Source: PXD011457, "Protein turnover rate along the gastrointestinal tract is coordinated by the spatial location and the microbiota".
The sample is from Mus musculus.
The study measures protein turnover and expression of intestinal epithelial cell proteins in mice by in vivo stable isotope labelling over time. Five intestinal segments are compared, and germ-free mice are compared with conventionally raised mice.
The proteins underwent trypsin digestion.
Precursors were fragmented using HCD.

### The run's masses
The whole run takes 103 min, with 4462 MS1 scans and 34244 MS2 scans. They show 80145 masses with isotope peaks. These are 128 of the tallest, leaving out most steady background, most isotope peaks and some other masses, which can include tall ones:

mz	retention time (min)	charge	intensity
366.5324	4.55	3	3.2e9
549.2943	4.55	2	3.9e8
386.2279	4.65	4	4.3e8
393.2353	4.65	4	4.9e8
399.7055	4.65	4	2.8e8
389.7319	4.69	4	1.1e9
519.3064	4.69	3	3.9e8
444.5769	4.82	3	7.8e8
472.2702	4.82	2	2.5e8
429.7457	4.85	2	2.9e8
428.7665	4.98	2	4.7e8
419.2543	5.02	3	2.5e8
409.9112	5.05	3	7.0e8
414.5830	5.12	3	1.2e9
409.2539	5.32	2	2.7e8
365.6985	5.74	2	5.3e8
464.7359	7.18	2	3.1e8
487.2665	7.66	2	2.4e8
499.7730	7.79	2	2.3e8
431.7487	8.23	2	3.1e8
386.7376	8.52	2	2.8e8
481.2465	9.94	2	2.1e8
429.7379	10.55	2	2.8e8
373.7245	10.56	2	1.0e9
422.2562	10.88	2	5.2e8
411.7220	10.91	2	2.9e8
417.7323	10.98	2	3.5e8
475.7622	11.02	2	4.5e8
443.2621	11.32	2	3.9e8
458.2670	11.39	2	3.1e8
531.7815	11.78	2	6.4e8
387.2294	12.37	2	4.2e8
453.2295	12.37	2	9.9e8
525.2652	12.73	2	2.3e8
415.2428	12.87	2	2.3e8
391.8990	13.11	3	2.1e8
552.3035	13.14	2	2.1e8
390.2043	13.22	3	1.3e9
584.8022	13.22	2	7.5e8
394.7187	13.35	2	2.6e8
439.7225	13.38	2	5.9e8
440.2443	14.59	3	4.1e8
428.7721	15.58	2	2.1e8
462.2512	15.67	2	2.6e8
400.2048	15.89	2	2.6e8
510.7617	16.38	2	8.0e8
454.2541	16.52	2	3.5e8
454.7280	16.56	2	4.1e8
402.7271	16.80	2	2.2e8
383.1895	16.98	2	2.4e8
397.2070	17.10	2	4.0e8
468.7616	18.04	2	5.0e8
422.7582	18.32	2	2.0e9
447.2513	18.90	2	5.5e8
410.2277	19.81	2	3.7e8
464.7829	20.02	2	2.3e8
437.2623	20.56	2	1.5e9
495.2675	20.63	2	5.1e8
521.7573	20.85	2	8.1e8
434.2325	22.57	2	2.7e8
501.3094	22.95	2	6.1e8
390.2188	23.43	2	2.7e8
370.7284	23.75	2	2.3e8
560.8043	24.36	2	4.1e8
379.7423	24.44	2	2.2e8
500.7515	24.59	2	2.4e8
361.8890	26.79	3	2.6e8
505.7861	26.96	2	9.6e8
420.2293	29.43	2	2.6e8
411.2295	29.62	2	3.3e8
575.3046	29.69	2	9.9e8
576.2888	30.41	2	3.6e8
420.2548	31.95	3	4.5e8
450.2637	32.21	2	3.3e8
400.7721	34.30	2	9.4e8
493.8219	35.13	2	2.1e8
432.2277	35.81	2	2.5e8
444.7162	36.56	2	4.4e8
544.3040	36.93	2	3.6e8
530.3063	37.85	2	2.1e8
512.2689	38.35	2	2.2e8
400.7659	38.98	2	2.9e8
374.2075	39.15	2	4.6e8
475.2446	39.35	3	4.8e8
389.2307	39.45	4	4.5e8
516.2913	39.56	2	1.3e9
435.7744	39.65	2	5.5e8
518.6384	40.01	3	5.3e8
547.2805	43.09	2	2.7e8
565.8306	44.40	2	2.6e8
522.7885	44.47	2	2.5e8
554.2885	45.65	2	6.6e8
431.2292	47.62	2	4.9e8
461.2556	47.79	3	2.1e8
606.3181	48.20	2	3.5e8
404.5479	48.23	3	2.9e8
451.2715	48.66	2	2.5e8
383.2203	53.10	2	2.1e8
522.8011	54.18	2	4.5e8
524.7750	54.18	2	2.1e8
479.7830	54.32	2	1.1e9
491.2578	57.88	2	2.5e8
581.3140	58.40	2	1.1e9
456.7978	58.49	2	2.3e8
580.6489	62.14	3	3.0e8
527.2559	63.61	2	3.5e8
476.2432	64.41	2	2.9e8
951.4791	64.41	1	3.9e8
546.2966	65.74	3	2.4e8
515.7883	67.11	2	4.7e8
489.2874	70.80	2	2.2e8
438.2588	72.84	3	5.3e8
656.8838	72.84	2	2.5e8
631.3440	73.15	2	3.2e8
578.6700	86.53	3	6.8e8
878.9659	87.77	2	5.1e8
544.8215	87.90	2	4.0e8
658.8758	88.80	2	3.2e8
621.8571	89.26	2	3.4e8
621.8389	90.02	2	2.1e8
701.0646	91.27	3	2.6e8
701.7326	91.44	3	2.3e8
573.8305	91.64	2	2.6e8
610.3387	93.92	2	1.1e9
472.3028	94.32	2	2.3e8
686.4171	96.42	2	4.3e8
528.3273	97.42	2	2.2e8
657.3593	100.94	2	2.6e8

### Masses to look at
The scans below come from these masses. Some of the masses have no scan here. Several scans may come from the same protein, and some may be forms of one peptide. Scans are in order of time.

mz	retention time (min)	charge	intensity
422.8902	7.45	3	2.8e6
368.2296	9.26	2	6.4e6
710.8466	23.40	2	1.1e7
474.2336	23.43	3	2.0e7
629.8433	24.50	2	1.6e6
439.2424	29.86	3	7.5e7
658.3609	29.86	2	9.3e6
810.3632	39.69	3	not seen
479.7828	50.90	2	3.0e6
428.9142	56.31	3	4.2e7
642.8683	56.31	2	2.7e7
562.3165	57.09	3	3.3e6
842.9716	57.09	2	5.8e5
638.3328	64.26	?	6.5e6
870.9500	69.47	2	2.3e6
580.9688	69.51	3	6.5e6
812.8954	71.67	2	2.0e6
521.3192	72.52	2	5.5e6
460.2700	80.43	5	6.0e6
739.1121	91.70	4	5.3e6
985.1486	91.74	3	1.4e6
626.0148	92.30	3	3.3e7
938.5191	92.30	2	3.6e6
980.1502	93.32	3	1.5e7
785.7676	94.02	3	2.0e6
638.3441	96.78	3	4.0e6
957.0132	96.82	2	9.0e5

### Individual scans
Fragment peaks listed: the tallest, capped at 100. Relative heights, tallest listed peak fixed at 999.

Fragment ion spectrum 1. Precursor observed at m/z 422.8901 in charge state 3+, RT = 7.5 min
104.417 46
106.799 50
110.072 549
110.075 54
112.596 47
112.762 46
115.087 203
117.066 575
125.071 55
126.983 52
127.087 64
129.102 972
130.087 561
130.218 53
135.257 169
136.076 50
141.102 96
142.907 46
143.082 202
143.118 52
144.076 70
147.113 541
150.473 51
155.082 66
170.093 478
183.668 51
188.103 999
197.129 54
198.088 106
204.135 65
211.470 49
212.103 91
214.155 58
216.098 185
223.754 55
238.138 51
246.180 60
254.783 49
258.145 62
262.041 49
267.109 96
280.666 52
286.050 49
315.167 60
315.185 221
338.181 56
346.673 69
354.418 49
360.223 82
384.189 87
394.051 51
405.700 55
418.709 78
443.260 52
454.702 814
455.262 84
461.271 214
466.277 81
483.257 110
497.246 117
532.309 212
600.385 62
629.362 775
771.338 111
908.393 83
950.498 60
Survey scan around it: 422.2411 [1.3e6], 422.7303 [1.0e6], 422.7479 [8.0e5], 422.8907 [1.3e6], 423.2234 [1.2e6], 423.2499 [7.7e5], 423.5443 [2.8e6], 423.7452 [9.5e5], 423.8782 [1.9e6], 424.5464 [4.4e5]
Identified fragments:
m/z 147.113: y1
m/z 246.180: y2
m/z 267.109: b2
m/z 198.088: b3 2+
m/z 908.393: b7
m/z 454.702: b7 2+
m/z 129.102: y1-H2O
m/z 130.087: y1-NH3
m/z 110.072: imm. H
Interpretation: HEQNRQDLVK (secure, 98%)
Source protein: Armadillo repeat-containing protein 6 (Armc6, Q8BNU0)

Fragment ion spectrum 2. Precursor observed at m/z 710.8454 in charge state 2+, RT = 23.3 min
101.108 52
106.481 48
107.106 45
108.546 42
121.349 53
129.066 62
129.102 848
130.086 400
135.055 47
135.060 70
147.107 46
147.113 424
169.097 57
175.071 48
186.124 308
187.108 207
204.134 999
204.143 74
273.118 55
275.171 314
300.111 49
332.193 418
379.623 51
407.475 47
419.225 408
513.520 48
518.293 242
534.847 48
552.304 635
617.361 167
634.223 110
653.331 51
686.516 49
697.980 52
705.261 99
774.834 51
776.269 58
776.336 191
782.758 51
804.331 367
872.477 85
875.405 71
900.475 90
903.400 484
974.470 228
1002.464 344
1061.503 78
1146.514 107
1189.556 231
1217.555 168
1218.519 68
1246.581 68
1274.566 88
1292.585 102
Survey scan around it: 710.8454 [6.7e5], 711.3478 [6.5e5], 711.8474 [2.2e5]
Identified fragments:
m/z 147.113: y1
m/z 204.134: y2
m/z 275.171: y3
m/z 332.193: y4
m/z 419.225: y5
m/z 518.293: y6
m/z 617.361: y7
m/z 552.304: y11 2+
m/z 653.331: y13 2+
m/z 634.223: b5
m/z 705.261: b6
m/z 804.331: b7
m/z 903.400: b8
m/z 1002.464: b9
m/z 1146.514: b11
m/z 1217.555: b12
m/z 129.102: y1-H2O
m/z 130.086: y1-NH3
m/z 186.124: y2-H2O
m/z 187.108: y2-NH3
m/z 175.071: a2
m/z 776.336: a7
m/z 875.405: a8
m/z 974.470: a9
m/z 1189.556: a12
m/z 129.066: int GA
m/z 273.118: int SGAG
m/z 101.108: imm. K
Interpretation: DSDC[+57.0215]RAVVVSGAGK (secure, 99%)
Source protein: Delta(3,5)-Delta(2,4)-dienoyl-CoA isomerase, mitochondrial (Ech1, O35459)

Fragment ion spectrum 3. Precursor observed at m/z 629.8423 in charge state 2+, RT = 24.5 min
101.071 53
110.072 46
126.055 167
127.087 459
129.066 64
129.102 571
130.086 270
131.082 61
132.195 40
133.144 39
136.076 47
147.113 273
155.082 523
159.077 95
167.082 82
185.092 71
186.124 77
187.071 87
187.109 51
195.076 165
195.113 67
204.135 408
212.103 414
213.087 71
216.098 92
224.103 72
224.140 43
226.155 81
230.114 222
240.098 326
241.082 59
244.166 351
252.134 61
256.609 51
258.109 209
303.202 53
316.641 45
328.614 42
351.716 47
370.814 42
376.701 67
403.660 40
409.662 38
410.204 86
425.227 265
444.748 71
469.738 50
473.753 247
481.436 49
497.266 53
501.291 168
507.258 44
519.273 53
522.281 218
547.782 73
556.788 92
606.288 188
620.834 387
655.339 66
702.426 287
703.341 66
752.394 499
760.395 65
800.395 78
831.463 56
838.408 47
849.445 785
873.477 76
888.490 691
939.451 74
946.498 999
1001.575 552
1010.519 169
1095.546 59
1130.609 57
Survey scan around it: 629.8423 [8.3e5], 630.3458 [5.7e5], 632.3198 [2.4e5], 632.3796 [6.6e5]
Identified fragments:
m/z 147.113: y1
m/z 204.135: y2
m/z 303.202: y3
m/z 702.426: y7
m/z 351.716: y7 2+
m/z 831.463: y8
m/z 888.490: y9
m/z 444.748: y9 2+
m/z 1001.575: y10
m/z 501.291: y10 2+
m/z 1130.609: y11
m/z 258.109: b2
m/z 556.788: b11 2+
m/z 129.102: y1-H2O
m/z 130.086: y1-NH3
m/z 186.124: y2-H2O
m/z 187.109: y2-NH3
m/z 240.098: b2-H2O
m/z 241.082: b2-NH3
m/z 410.204: b4-H2O
m/z 838.408: b8-NH3
m/z 939.451: b9-NH3
m/z 469.738: b9-H2O 2+
m/z 519.273: b10-H2O 2+
m/z 1095.546: b11-NH3
m/z 547.782: b11-H2O 2+
m/z 101.071: a1
m/z 230.114: a2
m/z 620.834: prec-H2O 2+
Interpretation: QELGEARATVGK (secure, 99%)
Source protein: Prefoldin subunit 6 (Pfdn6, Q03958)

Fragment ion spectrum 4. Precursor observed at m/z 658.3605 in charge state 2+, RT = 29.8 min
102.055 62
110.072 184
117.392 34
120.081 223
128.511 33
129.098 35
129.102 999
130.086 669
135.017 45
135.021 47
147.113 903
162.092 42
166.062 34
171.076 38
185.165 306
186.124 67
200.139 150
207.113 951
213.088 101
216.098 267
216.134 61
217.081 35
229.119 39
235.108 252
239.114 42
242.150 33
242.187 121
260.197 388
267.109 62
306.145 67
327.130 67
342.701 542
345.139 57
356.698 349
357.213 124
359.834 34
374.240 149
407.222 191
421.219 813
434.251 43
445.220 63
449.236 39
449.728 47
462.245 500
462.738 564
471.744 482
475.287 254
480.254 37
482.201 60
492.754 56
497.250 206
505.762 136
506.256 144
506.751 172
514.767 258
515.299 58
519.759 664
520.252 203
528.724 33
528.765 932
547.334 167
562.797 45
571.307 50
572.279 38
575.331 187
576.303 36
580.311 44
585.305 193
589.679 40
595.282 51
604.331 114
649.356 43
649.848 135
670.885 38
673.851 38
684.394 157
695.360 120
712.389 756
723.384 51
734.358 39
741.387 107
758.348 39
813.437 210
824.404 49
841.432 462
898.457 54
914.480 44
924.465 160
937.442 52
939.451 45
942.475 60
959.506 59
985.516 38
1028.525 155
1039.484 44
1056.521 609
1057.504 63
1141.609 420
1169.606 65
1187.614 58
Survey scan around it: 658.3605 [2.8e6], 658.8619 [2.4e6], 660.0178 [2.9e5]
Identified fragments:
m/z 147.113: y1
m/z 260.197: y2
m/z 374.240: y3
m/z 475.287: y4
m/z 604.331: y5
m/z 741.387: y6
m/z 235.108: b2
m/z 306.145: b3
m/z 462.245: b4
m/z 575.331: b5
m/z 712.389: b6
m/z 356.698: b6 2+
m/z 841.432: b7
m/z 421.219: b7 2+
m/z 942.475: b8
m/z 471.744: b8 2+
m/z 1056.521: b9
m/z 528.765: b9 2+
m/z 1169.606: b10
m/z 585.305: b10 2+
m/z 129.102: y1-H2O
m/z 130.086: y1-NH3
m/z 242.187: y2-H2O
m/z 357.213: y3-NH3
m/z 723.384: y6-H2O
m/z 445.220: b4-NH3
m/z 695.360: b6-NH3
m/z 824.404: b7-NH3
m/z 924.465: b8-H2O
m/z 462.738: b8-H2O 2+
m/z 519.759: b9-H2O 2+
m/z 520.252: b9-NH3 2+
m/z 576.303: b10-H2O 2+
m/z 207.113: a2
m/z 434.251: a4
m/z 547.334: a5
m/z 684.394: a6
m/z 813.437: a7
m/z 914.480: a8
m/z 1028.525: a9
m/z 1141.609: a10
m/z 649.356: prec-H2O 2+
m/z 649.848: prec-NH3 2+
m/z 216.098: int TN
m/z 239.114: int HE-CO
m/z 267.109: int HE
m/z 327.130: int ETN-H2O
m/z 345.139: int ETN
m/z 482.201: int HETN
m/z 102.055: imm. E
m/z 110.072: imm. H
m/z 120.081: imm. F
Interpretation: SFARIHETNLK (secure, 99%)
Source protein: Aconitate hydratase, mitochondrial (Aco2, Q99KI0)

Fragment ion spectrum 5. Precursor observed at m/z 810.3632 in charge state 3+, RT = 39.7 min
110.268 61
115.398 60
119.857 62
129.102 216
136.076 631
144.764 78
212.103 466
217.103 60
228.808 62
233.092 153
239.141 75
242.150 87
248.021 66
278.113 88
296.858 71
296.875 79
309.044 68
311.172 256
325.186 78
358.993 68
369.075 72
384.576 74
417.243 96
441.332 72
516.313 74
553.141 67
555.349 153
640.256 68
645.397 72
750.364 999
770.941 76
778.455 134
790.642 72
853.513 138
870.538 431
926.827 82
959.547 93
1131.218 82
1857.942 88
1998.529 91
Identified fragments: no assignments
Interpretation: no confident match

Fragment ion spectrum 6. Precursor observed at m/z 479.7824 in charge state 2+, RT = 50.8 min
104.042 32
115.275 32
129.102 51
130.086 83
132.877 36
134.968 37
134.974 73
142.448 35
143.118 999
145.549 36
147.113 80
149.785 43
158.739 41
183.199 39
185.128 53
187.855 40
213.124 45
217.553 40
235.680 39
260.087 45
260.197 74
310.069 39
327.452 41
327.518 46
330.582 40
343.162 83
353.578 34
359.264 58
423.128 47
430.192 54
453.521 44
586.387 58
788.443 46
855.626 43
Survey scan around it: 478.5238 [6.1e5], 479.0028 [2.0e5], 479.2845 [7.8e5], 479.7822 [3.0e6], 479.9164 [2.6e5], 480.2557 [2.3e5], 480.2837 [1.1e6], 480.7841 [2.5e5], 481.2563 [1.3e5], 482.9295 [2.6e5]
Identified fragments:
m/z 147.113: y1
m/z 260.197: y2
m/z 586.387: y5
m/z 129.102: y1-H2O
m/z 130.086: y1-NH3
Interpretation: KEDKTPLK (uncertain, 60%)
Source protein: Microtubule-associated protein 1B (Map1b, P14873), if the peptide is right

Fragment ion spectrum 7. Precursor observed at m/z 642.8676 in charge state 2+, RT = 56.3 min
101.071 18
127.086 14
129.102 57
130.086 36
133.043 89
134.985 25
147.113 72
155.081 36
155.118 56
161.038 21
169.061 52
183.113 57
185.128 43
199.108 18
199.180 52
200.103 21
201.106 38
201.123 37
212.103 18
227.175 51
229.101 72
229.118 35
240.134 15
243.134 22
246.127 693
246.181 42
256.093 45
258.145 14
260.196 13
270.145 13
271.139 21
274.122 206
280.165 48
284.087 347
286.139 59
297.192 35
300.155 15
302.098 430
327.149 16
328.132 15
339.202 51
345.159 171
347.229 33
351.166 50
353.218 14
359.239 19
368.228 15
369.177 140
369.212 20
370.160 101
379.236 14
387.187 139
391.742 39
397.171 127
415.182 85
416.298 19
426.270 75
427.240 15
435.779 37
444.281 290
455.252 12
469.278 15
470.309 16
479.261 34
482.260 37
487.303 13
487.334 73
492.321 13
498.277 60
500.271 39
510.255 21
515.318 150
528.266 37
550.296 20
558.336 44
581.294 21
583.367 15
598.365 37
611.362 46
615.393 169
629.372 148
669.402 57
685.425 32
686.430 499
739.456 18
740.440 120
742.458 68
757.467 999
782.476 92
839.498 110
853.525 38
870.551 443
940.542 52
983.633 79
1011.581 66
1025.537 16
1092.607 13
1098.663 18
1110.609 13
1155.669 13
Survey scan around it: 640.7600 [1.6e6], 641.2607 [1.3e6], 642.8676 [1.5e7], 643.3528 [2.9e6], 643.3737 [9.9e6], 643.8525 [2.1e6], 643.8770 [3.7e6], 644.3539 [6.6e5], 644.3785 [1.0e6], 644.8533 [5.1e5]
Identified fragments:
m/z 147.113: y1
m/z 260.196: y2
m/z 416.298: y3
m/z 487.334: y4
m/z 615.393: y5
m/z 686.430: y6
m/z 757.467: y7
m/z 379.236: y7 2+
m/z 870.551: y8
m/z 435.779: y8 2+
m/z 983.633: y9
m/z 492.321: y9 2+
m/z 1098.663: y10
m/z 302.098: b3
m/z 415.182: b4
m/z 528.266: b5
m/z 1025.537: b10
m/z 129.102: y1-H2O
m/z 130.086: y1-NH3
m/z 470.309: y4-NH3
m/z 598.365: y5-NH3
m/z 669.402: y6-NH3
m/z 740.440: y7-NH3
m/z 853.525: y8-NH3
m/z 169.061: b2-H2O
m/z 284.087: b3-H2O
m/z 397.171: b4-H2O
m/z 510.255: b5-H2O
m/z 581.294: b6-H2O
m/z 387.187: a4
m/z 500.271: a5
m/z 185.128: int LA
m/z 199.180: int LL-CO
m/z 200.103: int AQ
m/z 201.123: int DL-CO
m/z 227.175: int LL
m/z 229.118: int DL
m/z 271.139: int AAQ
m/z 286.139: int GDL
m/z 427.240: int AQAR
m/z 101.071: imm. Q
Interpretation: EGDLLAAQARLK (secure, 99%)
Source protein: Prelamin-A/C (Lmna, P48678)
Apparently also in the isolation window: C[+57.0215]LATGPGIAPTVK (2+, m/z 642.85): y2 246.181, b2 274.122, b3 345.159, y3 347.229, y4 444.281, y5 515.318, y7 685.425, y8 782.476, y9 839.498, y10 940.542, y11 1011.581

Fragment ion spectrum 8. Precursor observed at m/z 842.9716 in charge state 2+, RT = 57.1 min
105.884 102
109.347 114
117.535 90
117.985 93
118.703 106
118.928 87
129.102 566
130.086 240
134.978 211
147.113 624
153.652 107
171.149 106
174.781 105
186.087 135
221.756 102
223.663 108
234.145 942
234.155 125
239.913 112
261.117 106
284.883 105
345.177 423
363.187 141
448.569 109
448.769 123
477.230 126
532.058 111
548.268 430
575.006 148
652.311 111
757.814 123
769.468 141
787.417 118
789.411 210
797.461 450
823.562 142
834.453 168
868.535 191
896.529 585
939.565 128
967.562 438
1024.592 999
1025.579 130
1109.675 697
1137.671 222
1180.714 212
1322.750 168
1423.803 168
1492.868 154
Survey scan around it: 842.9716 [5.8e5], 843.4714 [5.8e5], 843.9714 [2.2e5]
Identified fragments:
m/z 147.113: y1
m/z 234.145: y2
m/z 363.187: y3
m/z 477.230: y4
m/z 548.268: y5
m/z 789.411: y8
m/z 797.461: b8
m/z 896.529: b9
m/z 448.769: b9 2+
m/z 967.562: b10
m/z 1024.592: b11
m/z 1137.671: b12
m/z 1322.750: b14
m/z 129.102: y1-H2O
m/z 130.086: y1-NH3
m/z 345.177: y3-H2O
m/z 171.149: a2
m/z 769.468: a8
m/z 868.535: a9
m/z 1109.675: a12
m/z 834.453: prec-NH3 2+
m/z 186.087: int AN
Interpretation: VVARSGNIVAGIANESK (secure, 99%)
Source protein: GMP synthase [glutamine-hydrolyzing] (Gmps, Q3THK7)

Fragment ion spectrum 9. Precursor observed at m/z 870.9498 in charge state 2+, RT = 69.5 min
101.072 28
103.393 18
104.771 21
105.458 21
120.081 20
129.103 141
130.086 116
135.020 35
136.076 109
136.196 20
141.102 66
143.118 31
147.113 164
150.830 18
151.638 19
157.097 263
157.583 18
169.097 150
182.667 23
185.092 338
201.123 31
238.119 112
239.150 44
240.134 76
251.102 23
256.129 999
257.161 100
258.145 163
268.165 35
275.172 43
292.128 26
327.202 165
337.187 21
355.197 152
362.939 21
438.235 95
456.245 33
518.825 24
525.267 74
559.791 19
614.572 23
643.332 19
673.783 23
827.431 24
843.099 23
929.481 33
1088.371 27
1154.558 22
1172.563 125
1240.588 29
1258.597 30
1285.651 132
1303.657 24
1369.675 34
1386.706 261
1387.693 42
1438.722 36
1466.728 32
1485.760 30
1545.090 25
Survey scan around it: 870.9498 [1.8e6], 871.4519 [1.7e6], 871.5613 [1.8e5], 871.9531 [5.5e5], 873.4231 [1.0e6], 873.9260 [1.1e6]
Identified fragments:
m/z 147.113: y1
m/z 275.172: y2
m/z 438.235: y3
m/z 525.267: y4
m/z 929.481: y7
m/z 1172.563: y9
m/z 1285.651: y10
m/z 643.332: y10 2+
m/z 1386.706: y11
m/z 1485.760: y12
m/z 827.431: y14 2+
m/z 185.092: b2
m/z 256.129: b3
m/z 355.197: b4
m/z 456.245: b5
m/z 1303.657: b12
m/z 1466.728: b13
m/z 129.103: y1-H2O
m/z 130.086: y1-NH3
m/z 257.161: y2-H2O
m/z 258.145: y2-NH3
m/z 1154.558: y9-H2O
m/z 1369.675: y11-NH3
m/z 238.119: b3-H2O
m/z 337.187: b4-H2O
m/z 157.097: a2
m/z 327.202: a4
m/z 141.102: int PA-CO
m/z 169.097: int PA
m/z 201.123: int VT
m/z 251.102: int SY
m/z 268.165: int PAV
m/z 292.128: int YQ
m/z 101.072: imm. Q
m/z 120.081: imm. F
m/z 136.076: imm. Y
Interpretation: SPAVTLNERFTSYQK (secure, 99%)
Source protein: Bcl-2-associated transcription factor 1 (Bclaf1, Q8K019)

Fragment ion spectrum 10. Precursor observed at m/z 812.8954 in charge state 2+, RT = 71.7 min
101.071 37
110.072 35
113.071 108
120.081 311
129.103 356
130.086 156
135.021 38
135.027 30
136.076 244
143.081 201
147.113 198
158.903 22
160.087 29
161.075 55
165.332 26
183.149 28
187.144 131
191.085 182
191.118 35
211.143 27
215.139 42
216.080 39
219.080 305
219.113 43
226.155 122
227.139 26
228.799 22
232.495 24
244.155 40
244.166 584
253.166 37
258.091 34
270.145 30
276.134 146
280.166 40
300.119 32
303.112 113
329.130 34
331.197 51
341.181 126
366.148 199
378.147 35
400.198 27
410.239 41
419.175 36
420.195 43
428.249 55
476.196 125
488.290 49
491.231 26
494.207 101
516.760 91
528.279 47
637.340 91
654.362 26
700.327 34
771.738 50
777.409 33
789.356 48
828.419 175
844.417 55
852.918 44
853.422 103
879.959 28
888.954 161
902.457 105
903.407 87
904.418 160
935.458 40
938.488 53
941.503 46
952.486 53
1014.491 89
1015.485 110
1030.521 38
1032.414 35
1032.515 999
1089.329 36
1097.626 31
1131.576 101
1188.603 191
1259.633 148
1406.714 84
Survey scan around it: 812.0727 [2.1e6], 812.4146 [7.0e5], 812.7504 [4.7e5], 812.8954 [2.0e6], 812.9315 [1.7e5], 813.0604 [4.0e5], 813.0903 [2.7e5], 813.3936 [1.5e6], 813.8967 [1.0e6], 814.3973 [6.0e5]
Identified fragments:
m/z 147.113: y1
m/z 244.166: y2
m/z 331.197: y3
m/z 935.458: y8
m/z 1032.515: y9
m/z 516.760: y9 2+
m/z 1131.576: y10
m/z 1188.603: y11
m/z 1259.633: y12
m/z 1406.714: y13
m/z 219.080: b2
m/z 366.148: b3
m/z 494.207: b5
m/z 129.103: y1-H2O
m/z 130.086: y1-NH3
m/z 226.155: y2-H2O
m/z 227.139: y2-NH3
m/z 1014.491: y9-H2O
m/z 1015.485: y9-NH3
m/z 419.175: b4-H2O
m/z 476.196: b5-H2O
m/z 191.085: a2
m/z 191.118: int FA-CO
m/z 219.113: int FA
m/z 276.134: int FAG
m/z 120.081: imm. F
Interpretation: SMFAGVPTMRESSPK (secure, 99%)
Source protein: Surfeit locus protein 4 (Surf4, Q64310)

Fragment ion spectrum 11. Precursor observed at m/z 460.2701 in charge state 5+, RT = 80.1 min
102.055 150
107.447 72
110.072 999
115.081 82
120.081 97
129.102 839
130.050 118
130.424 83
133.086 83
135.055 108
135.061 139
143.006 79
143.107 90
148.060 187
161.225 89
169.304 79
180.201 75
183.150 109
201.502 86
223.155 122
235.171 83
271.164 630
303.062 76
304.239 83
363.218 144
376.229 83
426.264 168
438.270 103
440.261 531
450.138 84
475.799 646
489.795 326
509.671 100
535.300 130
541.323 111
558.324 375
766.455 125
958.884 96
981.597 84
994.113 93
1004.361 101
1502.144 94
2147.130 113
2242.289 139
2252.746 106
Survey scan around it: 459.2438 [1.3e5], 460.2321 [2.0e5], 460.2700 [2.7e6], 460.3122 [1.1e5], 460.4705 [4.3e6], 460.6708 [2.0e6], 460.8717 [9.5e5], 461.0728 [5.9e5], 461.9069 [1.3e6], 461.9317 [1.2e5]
Identified fragments: no assignments
Interpretation: unassigned

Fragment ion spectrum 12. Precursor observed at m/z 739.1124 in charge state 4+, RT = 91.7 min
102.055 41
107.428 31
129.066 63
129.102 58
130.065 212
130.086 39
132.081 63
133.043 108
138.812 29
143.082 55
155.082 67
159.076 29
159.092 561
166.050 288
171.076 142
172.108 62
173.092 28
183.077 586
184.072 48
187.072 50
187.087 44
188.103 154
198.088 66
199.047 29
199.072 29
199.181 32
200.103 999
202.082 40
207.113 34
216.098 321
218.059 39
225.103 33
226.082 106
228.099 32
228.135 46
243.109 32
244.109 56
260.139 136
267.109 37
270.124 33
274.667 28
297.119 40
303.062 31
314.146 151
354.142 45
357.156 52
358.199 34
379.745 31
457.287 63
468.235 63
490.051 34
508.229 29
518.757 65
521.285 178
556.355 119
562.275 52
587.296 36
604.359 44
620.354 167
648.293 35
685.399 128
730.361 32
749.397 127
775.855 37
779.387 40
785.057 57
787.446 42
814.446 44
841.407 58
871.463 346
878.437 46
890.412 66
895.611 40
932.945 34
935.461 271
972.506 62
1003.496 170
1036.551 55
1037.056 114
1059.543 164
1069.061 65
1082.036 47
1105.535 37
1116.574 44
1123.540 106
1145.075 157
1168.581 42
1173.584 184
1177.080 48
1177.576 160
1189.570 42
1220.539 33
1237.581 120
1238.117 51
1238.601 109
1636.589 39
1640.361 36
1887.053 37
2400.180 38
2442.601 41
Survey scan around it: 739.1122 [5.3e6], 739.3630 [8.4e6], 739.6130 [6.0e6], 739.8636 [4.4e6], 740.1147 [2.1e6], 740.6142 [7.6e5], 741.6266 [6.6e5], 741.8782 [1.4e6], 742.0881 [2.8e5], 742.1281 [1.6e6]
Identified fragments:
m/z 521.285: y4
m/z 620.354: y5
m/z 749.397: y6
m/z 878.437: y7
m/z 935.461: y8
m/z 468.235: y8 2+
m/z 518.757: y9 2+
m/z 1123.540: y10
m/z 562.275: y10 2+
m/z 1237.581: y11
m/z 1177.080: y22 2+
m/z 785.057: y22 3+
m/z 200.103: b2
m/z 314.146: b3
m/z 129.102: y1-H2O
m/z 130.086: y1-NH3
m/z 457.287: y4-CH4SO
m/z 556.355: y5-CH4SO
m/z 685.399: y6-CH4SO
m/z 814.446: y7-CH4SO
m/z 871.463: y8-CH4SO
m/z 972.506: y9-CH4SO
m/z 1105.535: y10-H2O
m/z 1173.584: y11-CH4SO
m/z 1059.543: y20-H2O 2+
m/z 1145.075: y22-CH4SO 2+
m/z 183.077: b2-NH3
m/z 297.119: b3-NH3
m/z 172.108: a2
m/z 155.082: int TA-H2O
m/z 159.076: int TG
m/z 173.092: int TA
m/z 184.072: int NS-H2O
m/z 187.072: int GE
m/z 188.103: int NT-CO
m/z 198.088: int NT-H2O
m/z 202.082: int NS
m/z 216.098: int NT
m/z 218.059: int GC[+57.0215]
m/z 228.135: int IN
m/z 243.109: int QN
m/z 244.109: int WG
m/z 102.055: imm. E
m/z 133.043: imm. C(cam)
m/z 159.092: imm. W
Interpretation: AQNTWGC[+57.0215]GSSLRTALINSTGEEVAM[+15.9949]RK (probable, 90%)
Source protein: Prelamin-A/C (Lmna, P48678)

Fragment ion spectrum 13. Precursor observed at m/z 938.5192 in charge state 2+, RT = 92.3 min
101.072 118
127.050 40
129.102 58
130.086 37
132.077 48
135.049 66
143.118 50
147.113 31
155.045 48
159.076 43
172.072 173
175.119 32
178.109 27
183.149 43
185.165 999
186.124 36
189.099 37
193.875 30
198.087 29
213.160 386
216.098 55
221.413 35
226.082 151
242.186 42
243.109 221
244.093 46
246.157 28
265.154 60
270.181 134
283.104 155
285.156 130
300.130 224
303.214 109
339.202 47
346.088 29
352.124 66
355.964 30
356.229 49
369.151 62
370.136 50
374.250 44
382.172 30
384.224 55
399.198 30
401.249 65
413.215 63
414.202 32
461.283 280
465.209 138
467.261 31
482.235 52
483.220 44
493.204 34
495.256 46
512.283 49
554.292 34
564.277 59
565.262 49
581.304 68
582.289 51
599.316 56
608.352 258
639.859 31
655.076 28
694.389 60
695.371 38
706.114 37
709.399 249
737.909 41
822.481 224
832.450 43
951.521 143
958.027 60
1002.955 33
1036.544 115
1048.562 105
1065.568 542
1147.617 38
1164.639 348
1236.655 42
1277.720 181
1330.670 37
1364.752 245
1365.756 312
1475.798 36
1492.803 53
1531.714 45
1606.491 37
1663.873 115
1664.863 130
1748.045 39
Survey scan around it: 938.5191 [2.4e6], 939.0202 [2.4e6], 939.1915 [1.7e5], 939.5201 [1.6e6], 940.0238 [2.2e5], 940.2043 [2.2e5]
Identified fragments:
m/z 147.113: y1
m/z 303.214: y2
m/z 374.250: y3
m/z 461.283: y4
m/z 608.352: y5
m/z 709.399: y6
m/z 822.481: y7
m/z 951.521: y8
m/z 1065.568: y9
m/z 1164.639: y10
m/z 1277.720: y11
m/z 1364.752: y12
m/z 1492.803: y13
m/z 1663.873: y15
m/z 832.450: y15 2+
m/z 213.160: b2
m/z 270.181: b3
m/z 384.224: b4
m/z 512.283: b5
m/z 599.316: b6
m/z 129.102: y1-H2O
m/z 130.086: y1-NH3
m/z 467.261: y8-H2O 2+
m/z 1147.617: y10-NH3
m/z 1475.798: y13-NH3
m/z 737.909: y13-H2O 2+
m/z 495.256: b5-NH3
m/z 581.304: b6-H2O
m/z 582.289: b6-NH3
m/z 694.389: b7-H2O
m/z 695.371: b7-NH3
m/z 1036.544: b10-H2O
m/z 185.165: a2
m/z 242.186: a3
m/z 356.229: a4
m/z 159.076: int SA
m/z 172.072: int GN
m/z 198.087: int QS-H2O
m/z 216.098: int QS
m/z 226.082: int NE-H2O
m/z 243.109: int NQ
m/z 244.093: int NE
m/z 285.156: int IGN
m/z 300.130: int GNQ
m/z 413.215: int IGNQ
m/z 101.072: imm. Q
m/z 1365.756: y12 isotope
m/z 1664.863: y15 isotope
Interpretation: VIGNQSLVNELTFSARK (secure, 99%)
Source protein: Delta(3,5)-Delta(2,4)-dienoyl-CoA isomerase, mitochondrial (Ech1, O35459)

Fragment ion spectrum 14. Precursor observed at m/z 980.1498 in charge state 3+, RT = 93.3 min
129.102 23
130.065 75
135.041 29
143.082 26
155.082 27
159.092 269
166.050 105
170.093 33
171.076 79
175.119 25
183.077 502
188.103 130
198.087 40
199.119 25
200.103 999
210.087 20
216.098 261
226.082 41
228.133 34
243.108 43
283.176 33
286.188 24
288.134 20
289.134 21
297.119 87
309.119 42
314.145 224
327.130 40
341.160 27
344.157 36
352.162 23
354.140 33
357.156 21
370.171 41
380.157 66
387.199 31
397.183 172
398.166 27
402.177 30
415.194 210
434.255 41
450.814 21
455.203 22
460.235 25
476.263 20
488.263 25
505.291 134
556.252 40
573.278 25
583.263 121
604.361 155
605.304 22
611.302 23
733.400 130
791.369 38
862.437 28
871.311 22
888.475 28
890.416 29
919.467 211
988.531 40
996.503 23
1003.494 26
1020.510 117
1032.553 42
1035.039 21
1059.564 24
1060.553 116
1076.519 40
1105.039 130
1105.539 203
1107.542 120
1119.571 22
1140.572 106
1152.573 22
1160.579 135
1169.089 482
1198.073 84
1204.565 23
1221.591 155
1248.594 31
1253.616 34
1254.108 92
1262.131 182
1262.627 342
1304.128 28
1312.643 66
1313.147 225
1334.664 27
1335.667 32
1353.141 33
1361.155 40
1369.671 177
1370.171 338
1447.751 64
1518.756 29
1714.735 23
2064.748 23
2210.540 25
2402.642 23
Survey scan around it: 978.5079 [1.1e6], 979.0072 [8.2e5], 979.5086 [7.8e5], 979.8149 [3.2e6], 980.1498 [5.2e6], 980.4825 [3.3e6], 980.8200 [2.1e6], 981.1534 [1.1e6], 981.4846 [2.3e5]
Identified fragments:
m/z 434.255: y3
m/z 505.291: y4
m/z 604.361: y5
m/z 733.400: y6
m/z 862.437: y7
m/z 919.467: y8
m/z 460.235: y8 2+
m/z 1020.510: y9
m/z 1107.542: y10
m/z 1221.591: y11
m/z 611.302: y11 2+
m/z 1334.664: y12
m/z 1447.751: y13
m/z 888.475: y16 2+
m/z 988.531: y18 2+
m/z 1060.553: y20 2+
m/z 1140.572: y21 2+
m/z 1169.089: y22 2+
m/z 1262.131: y23 2+
m/z 1312.643: y24 2+
m/z 1369.671: y25 2+
m/z 200.103: b2
m/z 314.145: b3
m/z 415.194: b4
m/z 129.102: y1-H2O
m/z 286.188: y2-NH3
m/z 488.263: y4-NH3
m/z 1003.494: y9-NH3
m/z 1204.565: y11-NH3
m/z 1160.579: y22-NH3 2+
m/z 1253.616: y23-NH3 2+
m/z 1304.128: y24-NH3 2+
m/z 1361.155: y25-NH3 2+
m/z 183.077: b2-NH3
m/z 297.119: b3-NH3
m/z 397.183: b4-H2O
m/z 398.166: b4-NH3
m/z 583.263: b5-H2O
m/z 387.199: a4
m/z 188.103: int NT-CO
m/z 198.087: int NT-H2O
m/z 216.098: int NT
m/z 228.133: int IN
m/z 243.108: int QN
m/z 288.134: int TW
m/z 344.157: int QNT
m/z 402.177: int NTW
m/z 159.092: imm. W
m/z 1254.108: y23-NH3 2+ isotope
m/z 1262.627: y23 2+ isotope
m/z 1313.147: y24 2+ isotope
m/z 1335.667: y12 isotope
m/z 1370.171: y25 2+ isotope
Interpretation: AQNTWGC[+57.0215]GSSLRTALINSTGEEVAMRK selected as M+1 (secure, 99%)
Source protein: Prelamin-A/C (Lmna, P48678)

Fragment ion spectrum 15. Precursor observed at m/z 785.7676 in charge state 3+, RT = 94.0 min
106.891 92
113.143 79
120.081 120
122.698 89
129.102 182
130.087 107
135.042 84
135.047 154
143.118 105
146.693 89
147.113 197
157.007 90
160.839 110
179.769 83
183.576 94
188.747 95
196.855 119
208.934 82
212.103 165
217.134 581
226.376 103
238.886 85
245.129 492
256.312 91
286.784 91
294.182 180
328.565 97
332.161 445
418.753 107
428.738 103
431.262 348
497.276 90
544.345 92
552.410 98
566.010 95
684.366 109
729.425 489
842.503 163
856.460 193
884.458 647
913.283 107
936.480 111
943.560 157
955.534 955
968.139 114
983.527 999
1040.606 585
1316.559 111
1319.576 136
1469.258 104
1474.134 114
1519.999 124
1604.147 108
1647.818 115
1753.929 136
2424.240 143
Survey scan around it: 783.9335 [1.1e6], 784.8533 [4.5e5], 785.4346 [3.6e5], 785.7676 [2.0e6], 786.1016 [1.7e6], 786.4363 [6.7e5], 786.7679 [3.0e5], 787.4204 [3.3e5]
Identified fragments:
m/z 147.113: y1
m/z 431.262: y5
m/z 544.345: y6
m/z 729.425: y8
m/z 842.503: y9
m/z 943.560: y10
m/z 1040.606: y11
m/z 884.458: b10
m/z 983.527: b11
m/z 129.102: y1-H2O
m/z 130.087: y1-NH3
m/z 856.460: a10
m/z 955.534: a11
m/z 332.161: int PFS
m/z 120.081: imm. F
Interpretation: AEGIARSAGAVPFSPTLGQIGGAVK selected as M+1 (probable, 90%)
Source protein: Phosphatidylinositol 4-phosphate 3-kinase C2 domain-containing subunit alpha (Pik3c2a, Q61194)

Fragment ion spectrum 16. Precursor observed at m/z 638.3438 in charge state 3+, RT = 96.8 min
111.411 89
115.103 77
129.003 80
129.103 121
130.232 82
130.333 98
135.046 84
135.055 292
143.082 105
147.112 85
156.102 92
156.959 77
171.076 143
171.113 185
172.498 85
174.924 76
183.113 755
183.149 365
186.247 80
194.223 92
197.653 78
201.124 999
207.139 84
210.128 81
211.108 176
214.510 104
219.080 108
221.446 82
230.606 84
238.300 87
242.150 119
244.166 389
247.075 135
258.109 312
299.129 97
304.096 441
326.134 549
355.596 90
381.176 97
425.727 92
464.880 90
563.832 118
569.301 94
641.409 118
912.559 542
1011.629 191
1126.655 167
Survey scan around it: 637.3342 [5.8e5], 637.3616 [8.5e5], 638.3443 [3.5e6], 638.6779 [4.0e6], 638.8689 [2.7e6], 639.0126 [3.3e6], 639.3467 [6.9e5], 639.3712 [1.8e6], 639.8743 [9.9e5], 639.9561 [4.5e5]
Identified fragments:
m/z 147.112: y1
m/z 244.166: y2
m/z 641.409: y5
m/z 912.559: y8
m/z 1011.629: y9
m/z 1126.655: y10
m/z 563.832: y10 2+
m/z 129.103: y1-H2O
m/z 211.108: b2-H2O
m/z 326.134: b3-H2O
m/z 201.124: a2
m/z 242.150: int GLA
m/z 258.109: int AAD
m/z 304.096: int DMG
Interpretation: EVDMGLAADVGTLQRLPK (probable, 90%)
Source protein: Delta(3,5)-Delta(2,4)-dienoyl-CoA isomerase, mitochondrial (Ech1, O35459)

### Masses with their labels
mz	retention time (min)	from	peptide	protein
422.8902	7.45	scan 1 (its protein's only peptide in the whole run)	HEQNRQDLVK	Armc6 (rests on one peptide)
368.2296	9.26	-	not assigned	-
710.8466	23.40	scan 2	DSDC[+57.0215]RAVVVSGAGK	Ech1
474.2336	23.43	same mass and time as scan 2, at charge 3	DSDC[+57.0215]RAVVVSGAGK	Ech1
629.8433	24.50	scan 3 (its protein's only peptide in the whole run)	QELGEARATVGK	Pfdn6 (rests on one peptide)
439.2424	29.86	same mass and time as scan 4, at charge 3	SFARIHETNLK	Aco2
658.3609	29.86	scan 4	SFARIHETNLK	Aco2
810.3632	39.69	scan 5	not assigned	-
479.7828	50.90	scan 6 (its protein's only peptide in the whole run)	KEDKTPLK (uncertain)	Map1b, if the peptide is right (rests on one peptide)
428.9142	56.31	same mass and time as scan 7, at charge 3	EGDLLAAQARLK	Lmna
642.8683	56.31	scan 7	EGDLLAAQARLK	Lmna
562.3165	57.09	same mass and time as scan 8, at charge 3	VVARSGNIVAGIANESK	Gmps
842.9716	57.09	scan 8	VVARSGNIVAGIANESK	Gmps
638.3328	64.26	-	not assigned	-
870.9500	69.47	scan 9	SPAVTLNERFTSYQK	Bclaf1
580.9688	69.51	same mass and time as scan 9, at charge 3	SPAVTLNERFTSYQK	Bclaf1
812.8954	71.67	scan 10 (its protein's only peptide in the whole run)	SMFAGVPTMRESSPK	Surf4 (rests on one peptide)
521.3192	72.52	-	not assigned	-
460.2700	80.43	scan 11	not assigned	-
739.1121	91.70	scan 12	AQNTWGC[+57.0215]GSSLRTALINSTGEEVAM[+15.9949]RK	Lmna
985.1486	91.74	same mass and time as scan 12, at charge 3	AQNTWGC[+57.0215]GSSLRTALINSTGEEVAM[+15.9949]RK	Lmna
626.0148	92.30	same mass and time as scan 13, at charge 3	VIGNQSLVNELTFSARK	Ech1
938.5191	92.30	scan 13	VIGNQSLVNELTFSARK	Ech1
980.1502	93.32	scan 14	AQNTWGC[+57.0215]GSSLRTALINSTGEEVAMRK selected as M+1	Lmna
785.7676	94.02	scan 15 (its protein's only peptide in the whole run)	AEGIARSAGAVPFSPTLGQIGGAVK selected as M+1	Pik3c2a (rests on one peptide)
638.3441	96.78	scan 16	EVDMGLAADVGTLQRLPK	Ech1
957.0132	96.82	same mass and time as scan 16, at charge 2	EVDMGLAADVGTLQRLPK	Ech1

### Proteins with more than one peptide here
- Scans 2, 13 and 16: 3 peptides of Delta(3,5)-Delta(2,4)-dienoyl-CoA isomerase, mitochondrial (Ech1, O35459). These scans cover residues 98-111 and 196-230 of its 327 residues.
- Scans 7, 12 and 14: 2 peptides of Prelamin-A/C (Lmna, P48678). These scans cover residues 124-135 and 516-542 of its 665 residues.